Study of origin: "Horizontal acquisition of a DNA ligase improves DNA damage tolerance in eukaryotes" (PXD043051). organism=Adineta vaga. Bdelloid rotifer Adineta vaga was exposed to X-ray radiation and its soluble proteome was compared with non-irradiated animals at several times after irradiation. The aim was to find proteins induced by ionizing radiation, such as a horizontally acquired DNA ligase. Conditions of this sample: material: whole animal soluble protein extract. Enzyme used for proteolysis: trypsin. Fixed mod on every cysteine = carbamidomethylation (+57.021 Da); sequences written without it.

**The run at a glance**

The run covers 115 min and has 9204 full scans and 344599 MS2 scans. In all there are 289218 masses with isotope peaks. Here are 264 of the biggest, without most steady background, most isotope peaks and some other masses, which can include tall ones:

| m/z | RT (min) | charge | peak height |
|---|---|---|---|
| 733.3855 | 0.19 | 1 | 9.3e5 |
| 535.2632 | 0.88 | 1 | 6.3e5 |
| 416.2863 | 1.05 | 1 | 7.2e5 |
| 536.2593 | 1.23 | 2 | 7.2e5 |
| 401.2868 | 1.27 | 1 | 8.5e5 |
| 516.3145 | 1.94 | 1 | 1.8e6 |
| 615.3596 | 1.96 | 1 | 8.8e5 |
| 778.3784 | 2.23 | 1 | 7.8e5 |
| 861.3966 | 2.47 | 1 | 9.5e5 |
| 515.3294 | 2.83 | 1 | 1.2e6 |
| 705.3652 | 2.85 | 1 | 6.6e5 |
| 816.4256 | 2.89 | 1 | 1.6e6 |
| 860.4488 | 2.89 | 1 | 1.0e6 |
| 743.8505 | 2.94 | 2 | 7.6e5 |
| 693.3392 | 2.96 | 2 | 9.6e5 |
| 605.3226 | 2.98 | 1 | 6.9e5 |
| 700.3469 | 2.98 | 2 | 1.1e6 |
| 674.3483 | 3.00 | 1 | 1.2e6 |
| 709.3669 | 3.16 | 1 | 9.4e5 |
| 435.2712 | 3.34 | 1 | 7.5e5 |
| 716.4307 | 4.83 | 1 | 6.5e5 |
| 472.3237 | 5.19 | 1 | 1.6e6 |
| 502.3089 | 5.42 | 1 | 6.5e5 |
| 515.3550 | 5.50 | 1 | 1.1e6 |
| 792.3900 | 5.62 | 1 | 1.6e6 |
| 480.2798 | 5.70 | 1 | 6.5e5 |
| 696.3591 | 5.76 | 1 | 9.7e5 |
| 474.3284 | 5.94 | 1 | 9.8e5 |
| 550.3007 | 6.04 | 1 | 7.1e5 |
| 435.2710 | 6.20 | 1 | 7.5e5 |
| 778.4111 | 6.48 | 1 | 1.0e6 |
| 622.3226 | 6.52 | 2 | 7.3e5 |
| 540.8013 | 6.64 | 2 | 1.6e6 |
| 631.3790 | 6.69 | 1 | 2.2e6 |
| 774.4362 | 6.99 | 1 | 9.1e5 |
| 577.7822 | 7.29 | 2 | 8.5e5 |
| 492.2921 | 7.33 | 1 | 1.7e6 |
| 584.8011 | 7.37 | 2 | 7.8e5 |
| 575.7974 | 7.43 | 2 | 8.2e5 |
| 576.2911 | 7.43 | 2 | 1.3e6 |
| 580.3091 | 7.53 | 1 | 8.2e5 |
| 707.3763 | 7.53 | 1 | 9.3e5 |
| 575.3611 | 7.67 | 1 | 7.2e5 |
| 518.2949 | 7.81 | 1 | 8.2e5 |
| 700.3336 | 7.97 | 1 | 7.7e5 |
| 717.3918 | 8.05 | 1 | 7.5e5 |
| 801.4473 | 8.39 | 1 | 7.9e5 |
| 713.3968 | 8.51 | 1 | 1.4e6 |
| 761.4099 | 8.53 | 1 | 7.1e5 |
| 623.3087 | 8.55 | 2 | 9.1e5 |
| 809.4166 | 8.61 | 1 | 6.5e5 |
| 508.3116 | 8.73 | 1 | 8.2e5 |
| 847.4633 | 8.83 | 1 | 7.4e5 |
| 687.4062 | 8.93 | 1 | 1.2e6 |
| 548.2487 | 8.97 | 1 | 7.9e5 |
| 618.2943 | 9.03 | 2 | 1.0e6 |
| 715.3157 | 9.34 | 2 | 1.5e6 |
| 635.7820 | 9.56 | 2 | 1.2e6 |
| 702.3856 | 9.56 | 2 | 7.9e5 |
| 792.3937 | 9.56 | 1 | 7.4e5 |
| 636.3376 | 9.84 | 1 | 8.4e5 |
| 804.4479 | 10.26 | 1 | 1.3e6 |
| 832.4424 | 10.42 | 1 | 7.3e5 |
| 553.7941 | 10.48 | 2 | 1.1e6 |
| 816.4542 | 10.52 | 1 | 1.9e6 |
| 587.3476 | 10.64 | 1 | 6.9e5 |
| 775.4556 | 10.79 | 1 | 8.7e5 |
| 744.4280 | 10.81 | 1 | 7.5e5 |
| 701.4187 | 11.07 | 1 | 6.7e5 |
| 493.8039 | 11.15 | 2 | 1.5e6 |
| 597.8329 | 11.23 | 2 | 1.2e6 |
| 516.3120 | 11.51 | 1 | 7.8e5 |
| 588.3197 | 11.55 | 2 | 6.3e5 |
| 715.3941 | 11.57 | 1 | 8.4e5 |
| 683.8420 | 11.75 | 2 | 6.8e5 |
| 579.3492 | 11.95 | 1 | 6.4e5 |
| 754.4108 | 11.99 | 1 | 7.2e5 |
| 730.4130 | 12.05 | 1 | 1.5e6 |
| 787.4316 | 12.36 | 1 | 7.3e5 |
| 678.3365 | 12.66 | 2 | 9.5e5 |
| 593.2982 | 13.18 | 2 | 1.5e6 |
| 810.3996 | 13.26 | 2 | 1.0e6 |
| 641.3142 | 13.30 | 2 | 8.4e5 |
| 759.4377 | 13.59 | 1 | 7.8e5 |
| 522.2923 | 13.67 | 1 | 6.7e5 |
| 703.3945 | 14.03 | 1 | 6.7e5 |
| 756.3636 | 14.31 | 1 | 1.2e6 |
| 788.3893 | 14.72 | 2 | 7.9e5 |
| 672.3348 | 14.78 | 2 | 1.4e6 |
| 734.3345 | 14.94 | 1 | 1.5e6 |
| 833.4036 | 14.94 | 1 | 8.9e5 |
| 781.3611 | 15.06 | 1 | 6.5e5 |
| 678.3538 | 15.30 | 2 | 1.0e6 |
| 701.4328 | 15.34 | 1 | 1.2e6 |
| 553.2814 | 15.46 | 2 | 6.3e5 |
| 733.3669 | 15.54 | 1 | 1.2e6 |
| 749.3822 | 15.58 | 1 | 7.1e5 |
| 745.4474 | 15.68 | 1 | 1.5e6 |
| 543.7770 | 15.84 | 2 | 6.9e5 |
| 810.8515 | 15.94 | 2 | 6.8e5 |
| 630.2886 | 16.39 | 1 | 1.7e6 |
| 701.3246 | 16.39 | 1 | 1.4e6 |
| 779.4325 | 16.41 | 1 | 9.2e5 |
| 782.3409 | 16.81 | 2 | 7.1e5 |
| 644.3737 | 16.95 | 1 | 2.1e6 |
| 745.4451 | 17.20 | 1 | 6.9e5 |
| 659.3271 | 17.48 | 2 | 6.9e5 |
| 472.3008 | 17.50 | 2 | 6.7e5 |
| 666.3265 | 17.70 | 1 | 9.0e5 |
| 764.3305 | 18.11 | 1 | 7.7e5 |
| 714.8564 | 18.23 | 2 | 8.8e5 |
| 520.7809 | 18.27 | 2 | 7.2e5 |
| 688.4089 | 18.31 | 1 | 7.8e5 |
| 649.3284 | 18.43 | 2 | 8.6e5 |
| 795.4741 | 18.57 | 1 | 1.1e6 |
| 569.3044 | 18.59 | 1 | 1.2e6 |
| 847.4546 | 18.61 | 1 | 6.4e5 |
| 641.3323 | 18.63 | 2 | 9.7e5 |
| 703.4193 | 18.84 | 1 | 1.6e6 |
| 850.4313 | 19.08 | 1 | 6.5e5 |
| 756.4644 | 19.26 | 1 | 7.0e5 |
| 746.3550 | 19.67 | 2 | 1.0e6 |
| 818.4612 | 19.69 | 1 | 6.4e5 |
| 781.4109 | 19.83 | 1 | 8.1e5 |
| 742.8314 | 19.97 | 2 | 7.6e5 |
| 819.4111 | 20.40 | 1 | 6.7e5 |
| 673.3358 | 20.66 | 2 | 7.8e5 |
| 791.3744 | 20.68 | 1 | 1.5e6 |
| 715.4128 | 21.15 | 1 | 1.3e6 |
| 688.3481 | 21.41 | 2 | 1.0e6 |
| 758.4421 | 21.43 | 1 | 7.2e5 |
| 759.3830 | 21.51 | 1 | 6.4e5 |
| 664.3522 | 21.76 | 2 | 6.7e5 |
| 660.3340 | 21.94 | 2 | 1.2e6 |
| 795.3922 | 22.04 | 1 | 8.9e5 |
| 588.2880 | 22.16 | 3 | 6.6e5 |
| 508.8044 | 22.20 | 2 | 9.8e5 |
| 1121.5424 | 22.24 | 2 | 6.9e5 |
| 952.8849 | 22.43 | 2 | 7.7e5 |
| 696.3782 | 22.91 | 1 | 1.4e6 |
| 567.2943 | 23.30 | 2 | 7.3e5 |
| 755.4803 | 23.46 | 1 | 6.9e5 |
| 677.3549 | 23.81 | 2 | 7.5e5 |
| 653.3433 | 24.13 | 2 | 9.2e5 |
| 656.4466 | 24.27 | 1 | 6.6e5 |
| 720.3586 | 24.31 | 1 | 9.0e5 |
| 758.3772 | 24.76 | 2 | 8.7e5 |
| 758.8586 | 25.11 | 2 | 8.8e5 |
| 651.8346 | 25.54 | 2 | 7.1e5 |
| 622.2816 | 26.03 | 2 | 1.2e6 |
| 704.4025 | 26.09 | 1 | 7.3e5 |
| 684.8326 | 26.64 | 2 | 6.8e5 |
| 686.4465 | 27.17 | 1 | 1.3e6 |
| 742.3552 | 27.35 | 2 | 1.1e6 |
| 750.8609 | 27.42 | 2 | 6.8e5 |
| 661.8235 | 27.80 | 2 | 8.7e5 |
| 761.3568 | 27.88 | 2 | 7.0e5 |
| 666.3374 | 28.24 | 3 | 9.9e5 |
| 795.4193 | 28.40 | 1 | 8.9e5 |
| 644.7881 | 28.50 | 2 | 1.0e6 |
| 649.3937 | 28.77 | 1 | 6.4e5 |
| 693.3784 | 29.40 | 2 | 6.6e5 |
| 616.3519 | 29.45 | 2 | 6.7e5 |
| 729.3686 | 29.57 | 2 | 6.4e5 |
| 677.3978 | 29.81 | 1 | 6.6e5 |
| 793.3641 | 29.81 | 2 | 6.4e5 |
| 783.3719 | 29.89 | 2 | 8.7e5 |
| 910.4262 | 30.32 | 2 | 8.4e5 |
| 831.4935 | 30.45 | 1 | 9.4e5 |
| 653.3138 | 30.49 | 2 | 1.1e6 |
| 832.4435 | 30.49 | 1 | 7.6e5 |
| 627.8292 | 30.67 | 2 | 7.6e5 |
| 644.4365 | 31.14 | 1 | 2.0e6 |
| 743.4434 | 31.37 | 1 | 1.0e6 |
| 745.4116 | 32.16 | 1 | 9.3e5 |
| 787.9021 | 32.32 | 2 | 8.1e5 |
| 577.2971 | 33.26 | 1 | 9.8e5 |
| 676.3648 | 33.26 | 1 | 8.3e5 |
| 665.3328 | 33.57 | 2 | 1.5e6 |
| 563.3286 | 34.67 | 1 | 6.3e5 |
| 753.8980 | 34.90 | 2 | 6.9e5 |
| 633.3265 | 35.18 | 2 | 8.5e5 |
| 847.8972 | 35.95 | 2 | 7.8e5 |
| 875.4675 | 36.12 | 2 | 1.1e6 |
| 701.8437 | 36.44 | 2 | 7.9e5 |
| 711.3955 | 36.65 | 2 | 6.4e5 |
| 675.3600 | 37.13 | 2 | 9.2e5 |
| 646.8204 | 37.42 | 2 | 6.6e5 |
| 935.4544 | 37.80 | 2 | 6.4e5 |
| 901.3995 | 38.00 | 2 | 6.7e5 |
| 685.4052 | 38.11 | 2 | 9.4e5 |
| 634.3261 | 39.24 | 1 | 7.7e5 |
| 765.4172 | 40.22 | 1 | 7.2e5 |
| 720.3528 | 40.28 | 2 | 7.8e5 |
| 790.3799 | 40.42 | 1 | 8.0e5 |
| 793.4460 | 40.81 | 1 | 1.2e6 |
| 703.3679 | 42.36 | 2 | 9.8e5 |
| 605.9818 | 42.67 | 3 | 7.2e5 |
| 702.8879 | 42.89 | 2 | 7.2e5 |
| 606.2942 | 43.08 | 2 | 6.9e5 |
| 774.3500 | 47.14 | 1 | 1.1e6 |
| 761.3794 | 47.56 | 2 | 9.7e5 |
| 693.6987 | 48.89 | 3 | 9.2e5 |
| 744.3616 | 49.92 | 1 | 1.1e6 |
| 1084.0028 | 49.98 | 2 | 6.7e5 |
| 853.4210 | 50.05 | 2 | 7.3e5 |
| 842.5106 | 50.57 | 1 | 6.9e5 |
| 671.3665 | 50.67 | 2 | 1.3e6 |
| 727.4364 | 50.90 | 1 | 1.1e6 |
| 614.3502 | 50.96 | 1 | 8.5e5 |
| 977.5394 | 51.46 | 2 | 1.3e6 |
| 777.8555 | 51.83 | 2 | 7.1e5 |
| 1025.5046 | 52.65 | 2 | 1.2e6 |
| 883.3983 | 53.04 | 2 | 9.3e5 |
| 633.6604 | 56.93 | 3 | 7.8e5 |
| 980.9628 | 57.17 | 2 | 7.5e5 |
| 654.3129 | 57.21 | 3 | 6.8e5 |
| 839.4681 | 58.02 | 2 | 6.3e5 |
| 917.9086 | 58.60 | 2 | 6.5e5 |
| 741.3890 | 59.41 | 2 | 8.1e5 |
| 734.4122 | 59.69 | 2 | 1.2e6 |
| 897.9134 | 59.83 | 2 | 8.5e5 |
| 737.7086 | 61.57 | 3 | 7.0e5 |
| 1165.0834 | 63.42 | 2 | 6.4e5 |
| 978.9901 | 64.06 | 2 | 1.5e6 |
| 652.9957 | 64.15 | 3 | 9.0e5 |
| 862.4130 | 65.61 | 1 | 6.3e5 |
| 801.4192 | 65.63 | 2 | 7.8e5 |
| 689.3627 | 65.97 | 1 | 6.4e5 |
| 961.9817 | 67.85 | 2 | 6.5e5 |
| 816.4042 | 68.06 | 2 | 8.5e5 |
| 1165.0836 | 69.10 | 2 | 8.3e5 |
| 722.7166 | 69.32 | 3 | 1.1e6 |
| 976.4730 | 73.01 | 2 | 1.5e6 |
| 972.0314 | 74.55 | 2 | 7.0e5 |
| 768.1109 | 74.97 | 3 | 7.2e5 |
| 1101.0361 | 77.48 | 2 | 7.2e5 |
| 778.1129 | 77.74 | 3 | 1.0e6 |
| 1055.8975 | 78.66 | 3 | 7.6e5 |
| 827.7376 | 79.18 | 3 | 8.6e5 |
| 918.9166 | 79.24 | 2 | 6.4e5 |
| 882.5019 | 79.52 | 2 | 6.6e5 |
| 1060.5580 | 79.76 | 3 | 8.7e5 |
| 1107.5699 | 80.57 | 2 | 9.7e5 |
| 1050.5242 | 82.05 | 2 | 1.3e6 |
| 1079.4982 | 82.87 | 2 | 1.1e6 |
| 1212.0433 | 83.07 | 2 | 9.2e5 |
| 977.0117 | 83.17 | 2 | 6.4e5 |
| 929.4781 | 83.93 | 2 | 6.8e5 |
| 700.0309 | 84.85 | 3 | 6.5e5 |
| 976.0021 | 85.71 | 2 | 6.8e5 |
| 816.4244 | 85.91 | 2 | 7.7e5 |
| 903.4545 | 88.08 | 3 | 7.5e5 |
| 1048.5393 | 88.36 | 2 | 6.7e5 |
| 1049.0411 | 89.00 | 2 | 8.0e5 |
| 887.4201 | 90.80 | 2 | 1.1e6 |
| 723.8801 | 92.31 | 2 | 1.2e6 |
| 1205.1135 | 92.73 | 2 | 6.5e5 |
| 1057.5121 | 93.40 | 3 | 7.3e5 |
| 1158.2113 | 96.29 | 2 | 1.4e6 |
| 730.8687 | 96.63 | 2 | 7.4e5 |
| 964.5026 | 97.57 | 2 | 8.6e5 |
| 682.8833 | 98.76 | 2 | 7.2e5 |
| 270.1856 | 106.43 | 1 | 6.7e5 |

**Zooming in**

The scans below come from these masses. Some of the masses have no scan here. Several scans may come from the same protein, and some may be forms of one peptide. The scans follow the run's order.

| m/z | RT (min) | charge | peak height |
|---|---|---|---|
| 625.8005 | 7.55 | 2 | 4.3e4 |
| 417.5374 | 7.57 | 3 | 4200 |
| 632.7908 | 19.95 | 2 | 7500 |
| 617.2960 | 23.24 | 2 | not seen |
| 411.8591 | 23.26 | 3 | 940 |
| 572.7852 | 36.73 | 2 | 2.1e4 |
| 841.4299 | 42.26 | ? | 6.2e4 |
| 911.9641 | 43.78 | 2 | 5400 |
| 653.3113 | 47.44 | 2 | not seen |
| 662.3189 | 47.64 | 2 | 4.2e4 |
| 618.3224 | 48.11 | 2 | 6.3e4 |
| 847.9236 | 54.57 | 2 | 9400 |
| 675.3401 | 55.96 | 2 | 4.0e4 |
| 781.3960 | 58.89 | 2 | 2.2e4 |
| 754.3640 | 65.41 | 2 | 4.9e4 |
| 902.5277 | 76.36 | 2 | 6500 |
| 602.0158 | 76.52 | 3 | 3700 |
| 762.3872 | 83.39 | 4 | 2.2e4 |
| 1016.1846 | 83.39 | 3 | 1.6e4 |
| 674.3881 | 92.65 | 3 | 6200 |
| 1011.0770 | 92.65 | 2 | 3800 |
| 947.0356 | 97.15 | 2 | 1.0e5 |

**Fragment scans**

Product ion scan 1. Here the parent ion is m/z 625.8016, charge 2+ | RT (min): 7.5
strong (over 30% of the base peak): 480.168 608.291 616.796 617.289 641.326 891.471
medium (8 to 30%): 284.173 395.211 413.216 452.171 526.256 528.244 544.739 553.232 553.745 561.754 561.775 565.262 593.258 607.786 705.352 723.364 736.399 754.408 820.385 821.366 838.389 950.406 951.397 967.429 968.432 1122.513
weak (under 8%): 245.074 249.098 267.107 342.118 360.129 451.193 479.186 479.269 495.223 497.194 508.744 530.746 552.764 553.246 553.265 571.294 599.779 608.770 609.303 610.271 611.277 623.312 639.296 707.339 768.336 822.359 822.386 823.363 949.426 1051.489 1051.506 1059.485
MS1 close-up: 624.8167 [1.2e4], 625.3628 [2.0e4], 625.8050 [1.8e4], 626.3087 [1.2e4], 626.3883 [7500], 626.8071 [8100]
Assigned peaks:
  284.173 y2 +HK
  413.216 y3 +E
  528.244 y4 +D
  641.326 y5 +L
  754.408 y6 +L
  891.471 y7 +H
  1051.506 y8 +C
  526.256 y8++
  561.775 y9++ +A
  497.194 b4
  610.271 b5 +L
  723.364 b6 +L
  838.389 b7 +D
  967.429 b8 +E
  623.312 y5-H2O
  736.399 y6-H2O
  552.764 y9-H2O++
  553.265 y9-NH3++
  479.186 b4-H2O
  480.168 b4-NH3
  593.258 b5-NH3
  705.352 b6-H2O
  820.385 b7-H2O
  821.366 b7-NH3
  949.426 b8-H2O
  950.406 b8-NH3
  616.796 precursor-H2O++
  617.289 precursor-NH3++
  495.223 LDEH internal
Ranked matches:
1. QACHLLDEHK (99%)
Source protein: Uncharacterized protein (EDS130_LOCUS19429, A0A814N8R6, Adineta ricciae)

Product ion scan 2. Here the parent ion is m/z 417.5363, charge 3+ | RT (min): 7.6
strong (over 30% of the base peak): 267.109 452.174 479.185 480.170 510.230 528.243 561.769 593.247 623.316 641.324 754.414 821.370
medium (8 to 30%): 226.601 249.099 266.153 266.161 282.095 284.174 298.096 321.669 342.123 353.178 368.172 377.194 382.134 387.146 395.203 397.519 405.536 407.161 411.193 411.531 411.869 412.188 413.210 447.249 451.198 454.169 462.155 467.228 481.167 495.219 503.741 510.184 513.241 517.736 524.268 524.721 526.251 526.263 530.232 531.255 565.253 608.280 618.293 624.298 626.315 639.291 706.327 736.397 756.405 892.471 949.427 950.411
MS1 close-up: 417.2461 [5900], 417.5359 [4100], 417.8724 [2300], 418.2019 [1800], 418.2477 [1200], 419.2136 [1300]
Same neutral mass as scan 1, at another charge and at about the same time. Recurring here: scan 1's y2, y3, y4, y5, y6, y8++ and y9++.
Assigned peaks:
  284.174 y2 +HK
  413.210 y3 +E
  528.243 y4 +D
  641.324 y5 +L
  754.414 y6 +L
  526.251 y8++ +CH
  561.769 y9++ +A
  249.099 b4++
  266.161 y2-H2O
  395.203 y3-H2O
  510.230 y4-H2O
  623.316 y5-H2O
  624.298 y5-NH3
  736.397 y6-H2O
  517.736 y8-NH3++
  342.123 b3-H2O
  479.185 b4-H2O
  480.170 b4-NH3
  593.247 b5-NH3
  706.327 b6-NH3
  353.178 b6-H2O++
  821.370 b7-NH3
  949.427 b8-H2O
  950.411 b8-NH3
  411.531 precursor-H2O+++
  267.109 EH internal
  298.096 CH internal
  382.134 DEH internal
  495.219 LDEH internal
  411.869 precursor-H2O+++ iso1
Ranked matches:
1. QACHLLDEHK (99%)
Source protein: Uncharacterized protein (EDS130_LOCUS19429, A0A814N8R6, Adineta ricciae)

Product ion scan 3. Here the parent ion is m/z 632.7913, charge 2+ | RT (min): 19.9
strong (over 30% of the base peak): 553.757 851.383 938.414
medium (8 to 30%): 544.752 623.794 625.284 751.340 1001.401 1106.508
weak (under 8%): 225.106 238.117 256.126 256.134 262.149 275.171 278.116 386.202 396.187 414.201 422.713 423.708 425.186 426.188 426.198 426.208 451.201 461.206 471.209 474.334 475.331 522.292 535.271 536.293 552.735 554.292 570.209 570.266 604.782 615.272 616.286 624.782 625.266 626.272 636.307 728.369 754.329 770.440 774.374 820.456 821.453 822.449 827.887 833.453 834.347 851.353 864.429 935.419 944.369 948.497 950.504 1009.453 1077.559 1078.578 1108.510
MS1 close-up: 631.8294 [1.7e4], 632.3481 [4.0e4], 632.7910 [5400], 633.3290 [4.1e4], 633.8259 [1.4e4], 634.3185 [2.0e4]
Assigned peaks:
  262.149 y2 +SR
  626.272 y5 +CGF
  754.329 y6 +Q
  851.383 y7 +P
  426.198 y7++
  938.414 y8 +S
  1009.453 y9 +A
  1106.508 y10 +P
  553.757 y10++
  256.126 b3 +GTP
  414.201 b5 +AS
  834.347 y7-NH3
  544.752 y10-H2O++
  238.117 b3-H2O
  396.187 b5-H2O
  386.202 a5
  623.794 precursor-H2O++
Ranked matches:
1. GTPASPQCGFSR (99%)
Source protein: Uncharacterized protein (EDS130_LOCUS19429, A0A814N8R6, Adineta ricciae)

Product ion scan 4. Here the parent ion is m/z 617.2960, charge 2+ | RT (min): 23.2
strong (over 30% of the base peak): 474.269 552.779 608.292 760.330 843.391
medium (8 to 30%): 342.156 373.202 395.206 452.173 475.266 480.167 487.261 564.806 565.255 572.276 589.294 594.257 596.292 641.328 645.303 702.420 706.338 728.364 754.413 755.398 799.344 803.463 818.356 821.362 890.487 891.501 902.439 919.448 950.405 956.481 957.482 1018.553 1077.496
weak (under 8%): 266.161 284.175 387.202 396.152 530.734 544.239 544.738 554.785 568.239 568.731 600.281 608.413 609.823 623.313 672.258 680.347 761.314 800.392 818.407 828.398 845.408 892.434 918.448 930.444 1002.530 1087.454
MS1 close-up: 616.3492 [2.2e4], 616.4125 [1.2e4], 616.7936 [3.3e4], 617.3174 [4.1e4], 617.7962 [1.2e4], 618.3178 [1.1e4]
Compared with scan 2, this peptide measures about 17.01 Da lighter. Shared peaks include that scan's y2, y5 and y6.
Assigned peaks:
  284.175 y2 +HK
  641.328 y5 +LDE
  754.413 y6 +L
  480.167 b4
  706.338 b6 +LL
  821.362 b7 +D
  950.405 b8 +E
  1087.454 b9 +H
  544.239 b9++
  266.161 y2-H2O
  395.206 y3-H2O
  623.313 y5-H2O
  452.173 a4
  608.292 precursor-H2O++
  544.738 b9++ iso1
Ranked matches:
1. [Gln->pyro-Glu]-QACHLLDEHK (90%)
Source protein: Uncharacterized protein (EDS130_LOCUS19429, A0A814N8R6, Adineta ricciae)

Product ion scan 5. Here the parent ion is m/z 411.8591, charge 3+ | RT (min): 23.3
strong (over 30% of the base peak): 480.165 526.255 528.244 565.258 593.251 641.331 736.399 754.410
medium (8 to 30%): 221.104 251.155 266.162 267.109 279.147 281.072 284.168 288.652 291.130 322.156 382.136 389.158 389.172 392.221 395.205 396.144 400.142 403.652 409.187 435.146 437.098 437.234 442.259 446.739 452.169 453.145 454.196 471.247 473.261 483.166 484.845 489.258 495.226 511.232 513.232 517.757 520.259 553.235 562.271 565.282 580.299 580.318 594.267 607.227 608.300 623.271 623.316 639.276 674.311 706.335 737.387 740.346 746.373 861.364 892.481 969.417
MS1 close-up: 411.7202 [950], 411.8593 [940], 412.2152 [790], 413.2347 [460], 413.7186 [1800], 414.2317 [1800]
Same neutral mass as scan 4, in a different charge state and at about the same time. The peaks in common include scan 4's b4, b6, y2, y5 and y6.
Assigned peaks:
  284.168 y2 +HK
  528.244 y4 +DE
  641.331 y5 +L
  754.410 y6 +L
  526.255 y8++ +CH
  480.165 b4
  593.251 b5 +L
  706.335 b6 +L
  266.162 y2-H2O
  395.205 y3-H2O
  623.316 y5-H2O
  736.399 y6-H2O
  737.387 y6-NH3
  437.234 y7-H2O++
  452.169 a4
  565.258 a5
  267.109 EH internal
  382.136 DEH internal
  471.247 LLDE internal
Ranked matches:
1. [Gln->pyro-Glu]-QACHLLDEHK (98%)
Source protein: Uncharacterized protein (EDS130_LOCUS19429, A0A814N8R6, Adineta ricciae)

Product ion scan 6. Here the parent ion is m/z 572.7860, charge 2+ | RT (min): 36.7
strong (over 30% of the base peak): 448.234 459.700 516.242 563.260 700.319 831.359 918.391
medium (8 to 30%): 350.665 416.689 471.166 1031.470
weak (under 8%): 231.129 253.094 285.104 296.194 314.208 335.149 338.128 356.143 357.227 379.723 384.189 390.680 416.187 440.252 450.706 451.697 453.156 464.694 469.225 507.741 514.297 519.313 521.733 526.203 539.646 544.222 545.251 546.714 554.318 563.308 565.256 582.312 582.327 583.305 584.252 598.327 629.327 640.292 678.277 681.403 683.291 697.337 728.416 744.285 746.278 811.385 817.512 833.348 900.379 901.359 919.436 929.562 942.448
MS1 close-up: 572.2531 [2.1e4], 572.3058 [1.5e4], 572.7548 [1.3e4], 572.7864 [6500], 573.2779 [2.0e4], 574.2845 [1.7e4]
Assigned peaks:
  335.149 y2 +CR
  448.234 y3 +L
  563.260 y4 +D
  700.319 y5 +H
  350.665 y5++
  831.359 y6 +M
  416.187 y6++
  918.391 y7 +S
  459.700 y7++
  1031.470 y8 +L
  516.242 y8++
  314.208 b3 +LLS
  582.312 b5 +MH
  697.337 b6 +D
  545.251 y4-H2O
  683.291 y5-NH3
  900.379 y7-H2O
  901.359 y7-NH3
  296.194 b3-H2O
  253.094 HD internal
  469.225 LSMH internal
  471.166 SMHD internal
Ranked matches:
1. LLSMHDLCR (99%)
Source protein: ShKT domain-containing protein (EDS130_LOCUS21633, A0A814RDT7, Adineta ricciae)

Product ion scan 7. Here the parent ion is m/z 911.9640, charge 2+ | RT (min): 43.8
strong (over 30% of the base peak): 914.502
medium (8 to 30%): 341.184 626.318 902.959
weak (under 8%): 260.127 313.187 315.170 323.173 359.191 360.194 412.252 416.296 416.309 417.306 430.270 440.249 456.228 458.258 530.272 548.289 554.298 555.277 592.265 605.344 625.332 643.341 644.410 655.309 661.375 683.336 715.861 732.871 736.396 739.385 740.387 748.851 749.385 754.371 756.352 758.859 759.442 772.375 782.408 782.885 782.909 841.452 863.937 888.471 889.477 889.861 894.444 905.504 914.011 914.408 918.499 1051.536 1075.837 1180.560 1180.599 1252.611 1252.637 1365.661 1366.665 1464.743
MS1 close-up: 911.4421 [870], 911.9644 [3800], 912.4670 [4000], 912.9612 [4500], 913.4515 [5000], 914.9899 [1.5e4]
Assigned peaks:
  416.296 y3 +IRK
  644.410 y5 +LD
  759.442 y6 +D
  888.471 y7 +E
  1051.536 y8 +Y
  1180.599 y9 +E
  626.318 y10++ +A
  1365.661 y11 +N
  683.336 y11++
  1464.743 y12 +V
  732.871 y12++
  782.408 y13++ +V
  260.127 b3 +TGT
  359.191 b4 +V
  458.258 b5 +V
  643.341 b7 +NA
  772.375 b8 +E
  341.184 b4-H2O
  440.249 b5-H2O
  554.298 b6-H2O
  555.277 b6-NH3
  625.332 b7-H2O
  754.371 b8-H2O
  902.959 precursor-H2O++
  313.187 VVN internal
  889.477 y7 iso1
  1366.665 y11 iso1
Ranked matches:
1. TGTVVNAEYEDLDIRK (99%)
Source protein: Uncharacterized protein (EDS130_LOCUS42899, A0A815THX7, Adineta ricciae)

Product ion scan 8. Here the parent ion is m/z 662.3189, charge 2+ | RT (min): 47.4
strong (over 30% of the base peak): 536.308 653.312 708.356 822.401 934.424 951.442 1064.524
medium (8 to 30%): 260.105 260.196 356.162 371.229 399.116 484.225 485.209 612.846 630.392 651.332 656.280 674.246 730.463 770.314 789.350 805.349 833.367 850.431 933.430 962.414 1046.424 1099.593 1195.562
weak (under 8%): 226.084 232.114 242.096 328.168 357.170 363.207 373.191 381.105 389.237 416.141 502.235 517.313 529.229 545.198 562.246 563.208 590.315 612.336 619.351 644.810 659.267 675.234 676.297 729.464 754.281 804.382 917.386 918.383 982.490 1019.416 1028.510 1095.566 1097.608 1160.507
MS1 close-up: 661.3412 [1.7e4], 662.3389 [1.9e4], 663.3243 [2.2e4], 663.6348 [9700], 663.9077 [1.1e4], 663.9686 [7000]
Assigned peaks:
  260.196 y2 +LK
  389.237 y3 +E
  536.308 y4 +F
  651.332 y5 +D
  708.356 y6 +G
  822.401 y7 +N
  951.442 y8 +E
  1064.524 y9 +I
  1195.562 y10 +M
  260.105 b2 +QM
  373.191 b3 +I
  502.235 b4 +E
  371.229 y3-H2O
  804.382 y7-H2O
  933.430 y8-H2O
  934.424 y8-NH3
  242.096 b2-H2O
  356.162 b3-NH3
  484.225 b4-H2O
  485.209 b4-NH3
  656.280 b6-NH3
  770.314 b7-H2O
  917.386 b8-H2O
  1046.424 b9-H2O
  1160.507 b10-NH3
  232.114 a2
  653.312 precursor-H2O++
  416.141 ENGD internal
Ranked matches:
1. QMIENGDFELK (99%)
Source protein: Uncharacterized protein (EDS130_LOCUS19429, A0A814N8R6, Adineta ricciae)

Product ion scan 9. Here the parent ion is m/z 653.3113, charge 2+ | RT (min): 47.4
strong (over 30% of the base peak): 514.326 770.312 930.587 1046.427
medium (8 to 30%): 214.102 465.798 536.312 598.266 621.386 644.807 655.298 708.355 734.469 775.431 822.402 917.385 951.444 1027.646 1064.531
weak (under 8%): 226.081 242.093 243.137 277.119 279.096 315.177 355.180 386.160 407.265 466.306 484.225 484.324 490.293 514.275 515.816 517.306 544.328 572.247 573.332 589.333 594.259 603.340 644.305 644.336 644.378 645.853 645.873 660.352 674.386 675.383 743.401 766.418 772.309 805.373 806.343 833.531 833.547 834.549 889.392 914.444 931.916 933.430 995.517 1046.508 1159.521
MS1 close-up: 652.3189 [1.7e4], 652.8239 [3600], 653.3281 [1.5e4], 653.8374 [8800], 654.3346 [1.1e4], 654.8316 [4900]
Assigned peaks: -
Ranked matches: not identified

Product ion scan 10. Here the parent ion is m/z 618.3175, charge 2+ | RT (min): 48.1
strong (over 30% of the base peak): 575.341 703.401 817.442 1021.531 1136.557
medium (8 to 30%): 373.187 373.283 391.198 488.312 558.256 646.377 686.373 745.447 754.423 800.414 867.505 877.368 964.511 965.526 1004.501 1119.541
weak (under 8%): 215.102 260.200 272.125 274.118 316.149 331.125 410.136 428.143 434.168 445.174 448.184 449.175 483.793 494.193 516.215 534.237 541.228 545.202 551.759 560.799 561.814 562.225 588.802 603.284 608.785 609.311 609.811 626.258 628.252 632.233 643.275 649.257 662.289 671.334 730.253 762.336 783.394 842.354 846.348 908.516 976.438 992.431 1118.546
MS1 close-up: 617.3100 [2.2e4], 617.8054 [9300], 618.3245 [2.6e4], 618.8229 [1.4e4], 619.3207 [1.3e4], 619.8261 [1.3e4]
Assigned peaks:
  260.200 y2 +LK
  373.283 y3 +L
  488.312 y4 +D
  575.341 y5 +S
  703.401 y6 +Q
  817.442 y7 +N
  964.511 y8 +F
  1021.531 y9 +G
  1136.557 y10 +D
  215.102 b2 +VD
  272.125 b3 +G
  976.438 b9
  686.373 y6-NH3
  800.414 y7-NH3
  1004.501 y9-NH3
  1118.546 y10-H2O
  1119.541 y10-NH3
  516.215 b5-NH3
  609.311 precursor-H2O++
  609.811 precursor-NH3++
  316.149 SDL internal
  331.125 QSD internal
  434.168 DGFN internal
Ranked matches:
1. VDGFNQSDLLK (99%)
Source protein: Uncharacterized protein (EDS130_LOCUS19429, A0A814N8R6, Adineta ricciae)

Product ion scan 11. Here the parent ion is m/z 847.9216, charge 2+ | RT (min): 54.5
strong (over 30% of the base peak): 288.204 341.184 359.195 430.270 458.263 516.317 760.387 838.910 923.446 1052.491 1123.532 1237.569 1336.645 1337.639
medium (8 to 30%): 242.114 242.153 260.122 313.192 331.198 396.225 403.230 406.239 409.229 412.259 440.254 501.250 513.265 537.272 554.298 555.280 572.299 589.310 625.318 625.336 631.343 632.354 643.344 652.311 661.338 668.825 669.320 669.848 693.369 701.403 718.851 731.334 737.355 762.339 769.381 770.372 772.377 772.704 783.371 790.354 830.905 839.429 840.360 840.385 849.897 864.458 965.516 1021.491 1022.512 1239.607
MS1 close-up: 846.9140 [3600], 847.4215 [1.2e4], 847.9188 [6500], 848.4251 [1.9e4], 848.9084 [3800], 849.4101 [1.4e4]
Compared with scan 7, this peptide measures about 128.08 Da lighter. Shared peaks include scan 7's b3, b4, b5, b7 and b8. Shifted by that mass: that scan's y3 to 288.204 (y2 here), y5 to 516.317 (y4 here), y6 to 631.343 (y5 here), y7 to 760.387 (y6 here), y8 to 923.446 (y7 here).
Assigned peaks:
  288.204 y2 +IR
  403.230 y3 +D
  516.317 y4 +L
  631.343 y5 +D
  760.387 y6 +E
  923.446 y7 +Y
  1052.491 y8 +E
  1123.532 y9 +A
  1237.569 y10 +N
  1336.645 y11 +V
  668.825 y11++
  260.122 b3 +TGT
  359.195 b4 +V
  458.263 b5 +V
  572.299 b6 +N
  643.344 b7 +A
  772.377 b8 +E
  242.114 b3-H2O
  341.184 b4-H2O
  440.254 b5-H2O
  554.298 b6-H2O
  555.280 b6-NH3
  625.336 b7-H2O
  331.198 a4
  430.270 a5
  838.910 precursor-H2O++
  669.320 y11++ iso1
  1337.639 y11 iso1
Ranked matches:
1. TGTVVNAEYEDLDIR (99%)
Source protein: Uncharacterized protein (EDS130_LOCUS42899, A0A815THX7, Adineta ricciae)

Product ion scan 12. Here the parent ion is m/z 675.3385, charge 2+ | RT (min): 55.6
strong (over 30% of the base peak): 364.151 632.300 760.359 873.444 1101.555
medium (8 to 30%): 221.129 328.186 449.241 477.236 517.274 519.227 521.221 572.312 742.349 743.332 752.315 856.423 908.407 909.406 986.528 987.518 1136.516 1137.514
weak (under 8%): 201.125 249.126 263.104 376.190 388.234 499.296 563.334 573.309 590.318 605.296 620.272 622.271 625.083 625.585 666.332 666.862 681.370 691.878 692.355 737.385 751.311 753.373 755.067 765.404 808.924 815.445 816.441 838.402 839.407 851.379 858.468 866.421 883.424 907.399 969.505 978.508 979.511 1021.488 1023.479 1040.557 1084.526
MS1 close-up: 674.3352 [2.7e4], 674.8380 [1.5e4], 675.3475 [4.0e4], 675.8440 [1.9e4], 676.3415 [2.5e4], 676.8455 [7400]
Assigned peaks:
  388.234 y3 +NVR
  517.274 y4 +E
  632.300 y5 +D
  760.359 y6 +Q
  873.444 y7 +L
  986.528 y8 +I
  1101.555 y9 +D
  249.126 b2 +TF
  364.151 b3 +D
  477.236 b4 +I
  590.318 b5 +L
  742.349 y6-H2O
  743.332 y6-NH3
  856.423 y7-NH3
  969.505 y8-NH3
  1084.526 y9-NH3
  572.312 b5-H2O
  221.129 a2
  449.241 a4
  666.332 precursor-H2O++
  263.104 FD internal
  376.190 FDI internal
Ranked matches:
1. TFDILQDENVR (99%)
Source protein: Uncharacterized protein (EDS130_LOCUS19429, A0A814N8R6, Adineta ricciae) (or a close relative)

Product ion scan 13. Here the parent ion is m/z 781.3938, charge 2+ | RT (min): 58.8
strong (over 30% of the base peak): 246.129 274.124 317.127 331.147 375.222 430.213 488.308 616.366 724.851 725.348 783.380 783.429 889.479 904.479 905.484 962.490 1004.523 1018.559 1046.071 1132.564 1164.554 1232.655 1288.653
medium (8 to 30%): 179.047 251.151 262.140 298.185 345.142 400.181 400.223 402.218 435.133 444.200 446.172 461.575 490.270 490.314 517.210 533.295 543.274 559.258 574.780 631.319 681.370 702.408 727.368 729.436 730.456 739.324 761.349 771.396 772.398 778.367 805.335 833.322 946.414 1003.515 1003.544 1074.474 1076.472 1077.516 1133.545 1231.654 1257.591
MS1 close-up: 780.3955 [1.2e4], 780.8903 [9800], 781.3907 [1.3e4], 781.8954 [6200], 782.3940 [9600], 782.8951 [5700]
Assigned peaks: -
Ranked matches: not identified

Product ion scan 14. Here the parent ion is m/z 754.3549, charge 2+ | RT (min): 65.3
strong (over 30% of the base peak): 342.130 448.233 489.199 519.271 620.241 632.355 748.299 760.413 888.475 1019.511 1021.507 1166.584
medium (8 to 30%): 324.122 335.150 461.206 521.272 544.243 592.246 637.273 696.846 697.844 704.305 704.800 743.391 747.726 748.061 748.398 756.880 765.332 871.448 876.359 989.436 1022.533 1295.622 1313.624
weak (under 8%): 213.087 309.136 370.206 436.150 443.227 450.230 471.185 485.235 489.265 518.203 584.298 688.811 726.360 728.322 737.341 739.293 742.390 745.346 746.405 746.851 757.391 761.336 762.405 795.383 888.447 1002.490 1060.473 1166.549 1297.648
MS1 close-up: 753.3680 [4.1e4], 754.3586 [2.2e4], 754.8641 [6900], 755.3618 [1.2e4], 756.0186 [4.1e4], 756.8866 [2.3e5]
Assigned peaks:
  335.150 y2 +CR
  448.233 y3 +I
  519.271 y4 +A
  632.355 y5 +L
  760.413 y6 +Q
  888.475 y7 +Q
  1019.511 y8 +M
  1166.584 y9 +F
  1295.622 y10 +E
  696.846 y11++ +P
  213.087 b2 +DP
  342.130 b3 +E
  489.199 b4 +F
  620.241 b5 +M
  748.299 b6 +Q
  876.359 b7 +Q
  989.436 b8 +L
  1060.473 b9 +A
  743.391 y6-NH3
  871.448 y7-NH3
  1002.490 y8-NH3
  324.122 b3-H2O
  471.185 b4-H2O
  461.206 a4
  592.246 a5
  745.346 precursor-H2O++
Ranked matches:
1. DPEFMQQLAICR (99%)
Source protein: Uncharacterized protein (EDS130_LOCUS19429, A0A814N8R6, Adineta ricciae)

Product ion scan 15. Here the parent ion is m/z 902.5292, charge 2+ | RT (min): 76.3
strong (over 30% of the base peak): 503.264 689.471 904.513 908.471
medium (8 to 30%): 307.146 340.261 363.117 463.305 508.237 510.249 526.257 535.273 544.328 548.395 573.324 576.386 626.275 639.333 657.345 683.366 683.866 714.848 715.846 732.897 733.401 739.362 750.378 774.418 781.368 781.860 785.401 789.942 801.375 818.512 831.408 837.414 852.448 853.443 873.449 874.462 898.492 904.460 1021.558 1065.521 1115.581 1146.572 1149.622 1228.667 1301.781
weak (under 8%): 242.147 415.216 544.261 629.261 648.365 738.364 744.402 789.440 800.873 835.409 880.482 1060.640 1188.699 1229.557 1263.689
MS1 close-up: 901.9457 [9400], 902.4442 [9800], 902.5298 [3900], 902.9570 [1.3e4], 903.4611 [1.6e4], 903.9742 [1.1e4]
Assigned peaks:
  307.146 y2 +CK
  503.264 y4 +PV
  744.402 y6 +QI
  873.449 y7 +E
  1115.581 y9 +EL
  1228.667 y10 +I
  683.366 y11++ +H
  732.897 y12++ +V
  789.440 y13++ +L
  340.261 b3 +LLL
  576.386 b5 +VH
  689.471 b6 +I
  818.512 b7 +E
  1060.640 b9 +LE
  1188.699 b10 +Q
  1301.781 b11 +I
  548.395 a5
  463.305 LLVH internal
  683.866 y11++ iso1
  733.401 y12++ iso1
  789.942 y13++ iso1
Ranked matches:
1. LLLVHIELEQIPVCK (99%)
Source protein: a variant or close relative of Uncharacterized protein (EDS130_LOCUS19429, A0A814N8R6, Adineta ricciae)
Probable second peptide in the scan: AAVMHDILDMMPESIK [z=2] - b5 510.249, y5 573.324, b7 738.364, y7 835.409

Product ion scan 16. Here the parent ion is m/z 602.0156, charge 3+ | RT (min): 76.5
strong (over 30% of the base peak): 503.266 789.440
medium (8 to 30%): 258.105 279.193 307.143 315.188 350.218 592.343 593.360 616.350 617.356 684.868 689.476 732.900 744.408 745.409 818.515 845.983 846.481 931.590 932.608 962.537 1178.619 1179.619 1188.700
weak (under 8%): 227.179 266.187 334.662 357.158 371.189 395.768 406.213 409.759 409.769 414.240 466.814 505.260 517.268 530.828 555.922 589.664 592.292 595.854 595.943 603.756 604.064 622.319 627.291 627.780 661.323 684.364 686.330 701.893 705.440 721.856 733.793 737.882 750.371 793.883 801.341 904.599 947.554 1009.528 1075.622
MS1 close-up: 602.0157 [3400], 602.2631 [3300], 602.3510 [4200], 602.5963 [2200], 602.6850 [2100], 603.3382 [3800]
Same neutral mass as scan 15, at another charge and at about the same time. Shared peaks include scan 15's b6, b7, b10, y2, y4, y6, y12++ and y13++.
Assigned peaks:
  307.143 y2 +CK
  406.213 y3 +V
  503.266 y4 +P
  616.350 y5 +I
  744.408 y6 +Q
  732.900 y12++
  789.440 y13++ +L
  845.983 y14++ +L
  227.179 b2 +LL
  689.476 b6
  818.515 b7 +E
  409.759 b7++
  931.590 b8 +L
  530.828 b9++ +E
  1188.700 b10 +Q
  350.218 LVH internal
  357.158 PVC internal
  846.481 y14++ iso1
Ranked matches:
1. LLLVHIELEQIPVCK (99%)
Source protein: a variant or close relative of Uncharacterized protein (EDS130_LOCUS19429, A0A814N8R6, Adineta ricciae)

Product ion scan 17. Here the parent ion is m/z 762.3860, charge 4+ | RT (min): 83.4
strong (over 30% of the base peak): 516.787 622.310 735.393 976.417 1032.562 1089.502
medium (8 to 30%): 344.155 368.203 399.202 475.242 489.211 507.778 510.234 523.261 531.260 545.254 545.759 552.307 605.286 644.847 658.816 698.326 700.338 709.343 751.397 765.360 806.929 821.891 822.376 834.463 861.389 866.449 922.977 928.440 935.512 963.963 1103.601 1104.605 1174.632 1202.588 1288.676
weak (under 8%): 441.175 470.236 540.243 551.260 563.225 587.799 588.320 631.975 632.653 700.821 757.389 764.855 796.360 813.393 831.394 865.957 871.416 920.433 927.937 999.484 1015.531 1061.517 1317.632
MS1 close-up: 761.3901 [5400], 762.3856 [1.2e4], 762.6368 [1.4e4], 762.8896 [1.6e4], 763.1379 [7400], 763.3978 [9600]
Assigned peaks:
  475.242 y3 +YHR
  622.310 y4 +F
  735.393 y5 +L
  368.203 y5++
  834.463 y6 +V
  935.512 y7 +T
  1032.562 y8 +P
  516.787 y8++
  1103.601 y9 +A
  552.307 y9++
  1174.632 y10 +A
  1288.676 y11 +N
  644.847 y11++
  751.397 y13++ +NV
  865.957 y15++ +TQ
  922.977 y16++ +N
  551.260 b5
  698.326 b6 +F
  861.389 b7 +Y
  976.417 b8 +D
  1089.502 b9 +L
  545.254 b9++
  1202.588 b10 +L
  658.816 b11++ +N
  709.343 b12++ +T
  605.286 y4-NH3
  1015.531 y8-NH3
  507.778 y8-H2O++
  700.338 b12-H2O++
  700.821 b12-NH3++
  764.855 b13-NH3++
  871.416 b15-NH3++
  927.937 b16-H2O++
  928.440 b16-NH3++
  963.963 b17-NH3++
  999.484 b18-NH3++
  523.261 a5
  344.155 NTQ internal
  399.202 NVNA internal
  563.225 DHFY internal
  545.759 b9++ iso1
  765.360 b13-NH3++ iso1
  1104.605 y9 iso1
Ranked matches:
1. LNADHFYDLLNTQNVNAAPTVLFYHR (99%)
Source protein: Uncharacterized protein (EDS130_LOCUS19429, A0A814N8R6, Adineta ricciae)

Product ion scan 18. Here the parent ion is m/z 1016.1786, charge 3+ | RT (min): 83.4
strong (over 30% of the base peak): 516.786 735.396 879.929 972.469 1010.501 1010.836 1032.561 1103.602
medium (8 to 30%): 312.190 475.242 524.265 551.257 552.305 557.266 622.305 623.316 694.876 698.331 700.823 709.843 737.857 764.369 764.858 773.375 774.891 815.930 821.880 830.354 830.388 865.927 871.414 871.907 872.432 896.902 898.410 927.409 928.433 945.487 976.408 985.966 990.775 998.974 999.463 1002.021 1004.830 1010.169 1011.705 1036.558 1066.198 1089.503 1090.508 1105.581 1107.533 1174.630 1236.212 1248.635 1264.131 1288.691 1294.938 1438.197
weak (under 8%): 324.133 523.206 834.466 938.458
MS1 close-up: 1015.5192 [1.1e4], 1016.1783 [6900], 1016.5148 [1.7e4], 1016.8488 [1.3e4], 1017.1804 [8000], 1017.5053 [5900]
The same neutral mass as scan 17, at another charge and at about the same time. Shared peaks include that scan's y5, y6, y8, y8++, y9, y9++, y10 and y11.
Assigned peaks:
  475.242 y3 +YHR
  622.305 y4 +F
  735.396 y5 +L
  834.466 y6 +V
  1032.561 y8 +PT
  516.786 y8++
  1103.602 y9 +A
  552.305 y9++
  1174.630 y10 +A
  1288.691 y11 +N
  1248.635 y21++
  551.257 b5
  698.331 b6 +F
  976.408 b8 +YD
  1089.503 b9 +L
  773.375 b13++
  830.388 b14++ +N
  879.929 b15++ +V
  972.469 b17++ +NA
  700.823 b12-NH3++
  764.369 b13-H2O++
  764.858 b13-NH3++
  821.880 b14-NH3++
  871.414 b15-NH3++
  928.433 b16-NH3++
  998.974 b18-H2O++
  999.463 b18-NH3++
  1010.169 precursor-H2O+++
  1010.501 precursor-NH3+++
  324.133 ADH internal
  1010.836 precursor-NH3+++ iso1
  1090.508 b9 iso1
Ranked matches:
1. LNADHFYDLLNTQNVNAAPTVLFYHR (99%)
Source protein: Uncharacterized protein (EDS130_LOCUS19429, A0A814N8R6, Adineta ricciae)

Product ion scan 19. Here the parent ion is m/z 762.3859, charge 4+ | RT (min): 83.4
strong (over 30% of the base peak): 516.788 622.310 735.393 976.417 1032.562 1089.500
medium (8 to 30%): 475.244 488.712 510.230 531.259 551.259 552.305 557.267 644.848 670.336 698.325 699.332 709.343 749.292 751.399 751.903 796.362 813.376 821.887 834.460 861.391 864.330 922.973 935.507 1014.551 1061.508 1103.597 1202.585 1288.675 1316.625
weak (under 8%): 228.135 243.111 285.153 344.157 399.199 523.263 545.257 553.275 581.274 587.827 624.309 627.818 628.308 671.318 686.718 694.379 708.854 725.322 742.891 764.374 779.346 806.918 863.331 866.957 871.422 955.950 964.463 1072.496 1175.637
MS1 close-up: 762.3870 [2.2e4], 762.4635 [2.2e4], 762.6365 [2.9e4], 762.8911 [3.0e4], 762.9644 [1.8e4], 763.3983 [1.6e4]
The same precursor as scan 17 and at about the same time. The peaks in common include that scan's y8, y8++, y9, y9++, y11, y11++, y13++ and y16++.
Assigned peaks:
  475.244 y3 +YHR
  622.310 y4 +F
  735.393 y5 +L
  834.460 y6 +V
  935.507 y7 +T
  1032.562 y8 +P
  516.788 y8++
  1103.597 y9 +A
  552.305 y9++
  587.827 y10++ +A
  1288.675 y11 +N
  644.848 y11++
  694.379 y12++ +V
  751.399 y13++ +N
  922.973 y16++ +NTQ
  228.135 b2 +LN
  551.259 b5 +ADH
  698.325 b6 +F
  861.391 b7 +Y
  976.417 b8 +D
  488.712 b8++
  1089.500 b9 +L
  545.257 b9++
  1202.585 b10 +L
  1316.625 b11 +N
  709.343 b12++ +T
  1014.551 y8-H2O
  742.891 y13-NH3++
  806.918 y14-NH3++
  764.374 b13-H2O++
  821.887 b14-NH3++
  871.422 b15-NH3++
  523.263 a5
  670.336 a6
  1061.508 a9
  243.111 QN internal
  344.157 NTQ internal
  399.199 NVNA internal
  751.903 y13++ iso1
Ranked matches:
1. LNADHFYDLLNTQNVNAAPTVLFYHR (99%)
Source protein: Uncharacterized protein (EDS130_LOCUS19429, A0A814N8R6, Adineta ricciae)

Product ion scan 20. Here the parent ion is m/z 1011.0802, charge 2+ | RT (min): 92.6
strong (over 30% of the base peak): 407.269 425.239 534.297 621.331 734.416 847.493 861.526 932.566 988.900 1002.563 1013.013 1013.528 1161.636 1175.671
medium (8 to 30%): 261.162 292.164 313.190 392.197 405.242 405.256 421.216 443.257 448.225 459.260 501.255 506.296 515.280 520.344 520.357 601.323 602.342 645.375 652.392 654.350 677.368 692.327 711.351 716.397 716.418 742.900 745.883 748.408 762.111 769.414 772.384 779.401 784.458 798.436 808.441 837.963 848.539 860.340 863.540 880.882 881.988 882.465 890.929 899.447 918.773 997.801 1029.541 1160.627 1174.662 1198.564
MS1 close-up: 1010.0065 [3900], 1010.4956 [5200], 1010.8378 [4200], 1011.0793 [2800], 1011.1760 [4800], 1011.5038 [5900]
Assigned peaks:
  407.269 y3 +FIK
  520.344 y4 +L
  861.526 y7 +PLM
  932.566 y8 +A
  1174.662 y10 +NQ
  292.164 b2 +KY
  405.256 b3 +L
  534.297 b4 +E
  621.331 b5 +S
  734.416 b6 +L
  847.493 b7 +I
  1160.627 b10 +NQA
  716.397 b6-H2O
  677.368 b12-NH3++
  742.900 b13-NH3++
  506.296 a4
  1002.563 precursor-NH3++
  602.342 PLMLF internal
Ranked matches:
1. KYLESLINQAPLMLFIK (99%)
Source protein: Uncharacterized protein (EDS130_LOCUS19429, A0A814N8R6, Adineta ricciae)

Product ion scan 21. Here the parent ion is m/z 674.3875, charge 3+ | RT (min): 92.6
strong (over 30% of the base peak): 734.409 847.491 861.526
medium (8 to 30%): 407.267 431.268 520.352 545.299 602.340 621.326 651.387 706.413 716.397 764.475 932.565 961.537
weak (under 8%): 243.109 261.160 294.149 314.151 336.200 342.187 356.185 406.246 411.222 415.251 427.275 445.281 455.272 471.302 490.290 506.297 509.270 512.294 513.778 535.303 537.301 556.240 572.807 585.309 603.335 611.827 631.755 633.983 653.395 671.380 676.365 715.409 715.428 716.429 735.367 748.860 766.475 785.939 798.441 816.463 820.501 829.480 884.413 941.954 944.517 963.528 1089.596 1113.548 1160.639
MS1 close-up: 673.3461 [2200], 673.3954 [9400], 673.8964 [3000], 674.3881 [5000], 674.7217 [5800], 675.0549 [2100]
Same neutral mass as scan 20, at another charge and at about the same time. Shared peaks include that scan's b5, b6, b7, b10, y3, y4, y7 and y8.
Assigned peaks:
  407.267 y3 +FIK
  520.352 y4 +L
  651.387 y5 +M
  764.475 y6 +L
  861.526 y7 +P
  431.268 y7++
  932.565 y8 +A
  621.326 b5
  734.409 b6 +L
  847.491 b7 +I
  961.537 b8 +N
  1089.596 b9 +Q
  545.299 b9++
  1160.639 b10 +A
  716.397 b6-H2O
  829.480 b7-H2O
  944.517 b8-NH3
  706.413 a6
  243.109 NQ internal
  261.160 LF internal
  342.187 PLM internal
  455.272 PLML internal
  602.340 PLMLF internal
Ranked matches:
1. KYLESLINQAPLMLFIK (99%)
Source protein: Uncharacterized protein (EDS130_LOCUS19429, A0A814N8R6, Adineta ricciae)

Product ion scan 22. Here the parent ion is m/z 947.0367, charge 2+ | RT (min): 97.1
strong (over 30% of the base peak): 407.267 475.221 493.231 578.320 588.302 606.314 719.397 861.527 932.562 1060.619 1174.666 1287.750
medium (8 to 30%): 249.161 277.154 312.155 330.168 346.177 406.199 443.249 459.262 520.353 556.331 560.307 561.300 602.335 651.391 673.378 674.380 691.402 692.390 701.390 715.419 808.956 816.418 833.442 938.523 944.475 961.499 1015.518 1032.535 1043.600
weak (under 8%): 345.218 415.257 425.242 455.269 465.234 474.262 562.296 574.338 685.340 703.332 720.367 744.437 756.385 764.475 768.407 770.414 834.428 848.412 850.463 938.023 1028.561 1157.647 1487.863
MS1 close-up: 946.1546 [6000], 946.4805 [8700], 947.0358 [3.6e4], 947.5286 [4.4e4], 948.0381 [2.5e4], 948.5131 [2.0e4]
Relative to scan 21, this peptide measures about 128.08 Da lighter. Recurring here: that scan's y3, y4, y5, y6, y7 and y8. Shifted by that mass: scan 21's b6 to 606.314 (b5 here), b7 to 719.397 (b6 here), b8 to 833.442 (b7 here), b9 to 961.499 (b8 here), b10 to 1032.535 (b9 here).
Assigned peaks:
  407.267 y3 +FIK
  520.353 y4 +L
  651.391 y5 +M
  764.475 y6 +L
  861.527 y7 +P
  932.562 y8 +A
  1060.619 y9 +Q
  1174.666 y10 +N
  1287.750 y11 +I
  1487.863 y13 +SL
  744.437 y13++
  808.956 y14++ +E
  277.154 b2 +YL
  406.199 b3 +E
  493.231 b4 +S
  606.314 b5 +L
  719.397 b6 +I
  833.442 b7 +N
  961.499 b8 +Q
  1032.535 b9 +A
  1043.600 y9-NH3
  1157.647 y10-NH3
  475.221 b4-H2O
  588.302 b5-H2O
  701.390 b6-H2O
  816.418 b7-NH3
  944.475 b8-NH3
  1015.518 b9-NH3
  249.161 a2
  465.234 a4
  578.320 a5
  691.402 a6
  938.023 precursor-H2O++
  938.523 precursor-NH3++
  312.155 LES-H2O internal
  330.168 LES internal
  443.249 LESL internal
  455.269 PLML internal
  602.335 PLMLF internal
  715.419 PLMLFI internal
Ranked matches:
1. YLESLINQAPLMLFIK (99%)
Source protein: Uncharacterized protein (EDS130_LOCUS19429, A0A814N8R6, Adineta ricciae)

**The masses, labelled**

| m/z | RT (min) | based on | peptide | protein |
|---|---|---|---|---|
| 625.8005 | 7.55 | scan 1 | QACHLLDEHK | Uncharacterized protein (A0A814N8R6) |
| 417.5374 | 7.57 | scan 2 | QACHLLDEHK | Uncharacterized protein (A0A814N8R6) |
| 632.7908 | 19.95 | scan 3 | GTPASPQCGFSR | Uncharacterized protein (A0A814N8R6) |
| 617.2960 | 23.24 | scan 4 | [Gln->pyro-Glu]-QACHLLDEHK | Uncharacterized protein (A0A814N8R6) |
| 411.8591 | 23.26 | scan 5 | [Gln->pyro-Glu]-QACHLLDEHK | Uncharacterized protein (A0A814N8R6) |
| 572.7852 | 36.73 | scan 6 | LLSMHDLCR | ShKT domain-containing protein (A0A814RDT7) |
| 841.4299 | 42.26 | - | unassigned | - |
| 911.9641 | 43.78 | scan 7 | TGTVVNAEYEDLDIRK | Uncharacterized protein (A0A815THX7) |
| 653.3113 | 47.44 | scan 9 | unassigned | - |
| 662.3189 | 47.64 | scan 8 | QMIENGDFELK | Uncharacterized protein (A0A814N8R6) |
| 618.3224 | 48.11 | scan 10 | VDGFNQSDLLK | Uncharacterized protein (A0A814N8R6) |
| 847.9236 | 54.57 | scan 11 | TGTVVNAEYEDLDIR | Uncharacterized protein (A0A815THX7) |
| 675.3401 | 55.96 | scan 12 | TFDILQDENVR | Uncharacterized protein (A0A814N8R6) (or a close relative) |
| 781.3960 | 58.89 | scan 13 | unassigned | - |
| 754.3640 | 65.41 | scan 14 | DPEFMQQLAICR | Uncharacterized protein (A0A814N8R6) |
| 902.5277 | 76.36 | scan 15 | LLLVHIELEQIPVCK | a variant or close relative of Uncharacterized protein (A0A814N8R6) |
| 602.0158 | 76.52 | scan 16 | LLLVHIELEQIPVCK | a variant or close relative of Uncharacterized protein (A0A814N8R6) |
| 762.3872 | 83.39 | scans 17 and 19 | LNADHFYDLLNTQNVNAAPTVLFYHR | Uncharacterized protein (A0A814N8R6) |
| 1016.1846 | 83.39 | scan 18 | LNADHFYDLLNTQNVNAAPTVLFYHR | Uncharacterized protein (A0A814N8R6) |
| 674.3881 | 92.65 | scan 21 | KYLESLINQAPLMLFIK | Uncharacterized protein (A0A814N8R6) |
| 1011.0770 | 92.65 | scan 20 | KYLESLINQAPLMLFIK | Uncharacterized protein (A0A814N8R6) |
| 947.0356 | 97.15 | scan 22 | YLESLINQAPLMLFIK | Uncharacterized protein (A0A814N8R6) |

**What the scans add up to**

- Scans 1, 2, 3, 4, 5, 8, 10, 12, 14, 15, 16, 17, 18, 19, 20, 21 and 22: 10 peptides of Uncharacterized protein (EDS130_LOCUS19429, A0A814N8R6, Adineta ricciae) or of its close relatives.
- Scans 7 and 11: 2 peptides of Uncharacterized protein (EDS130_LOCUS42899, A0A815THX7, Adineta ricciae). These scans cover residues 54-69 of its 114 residues.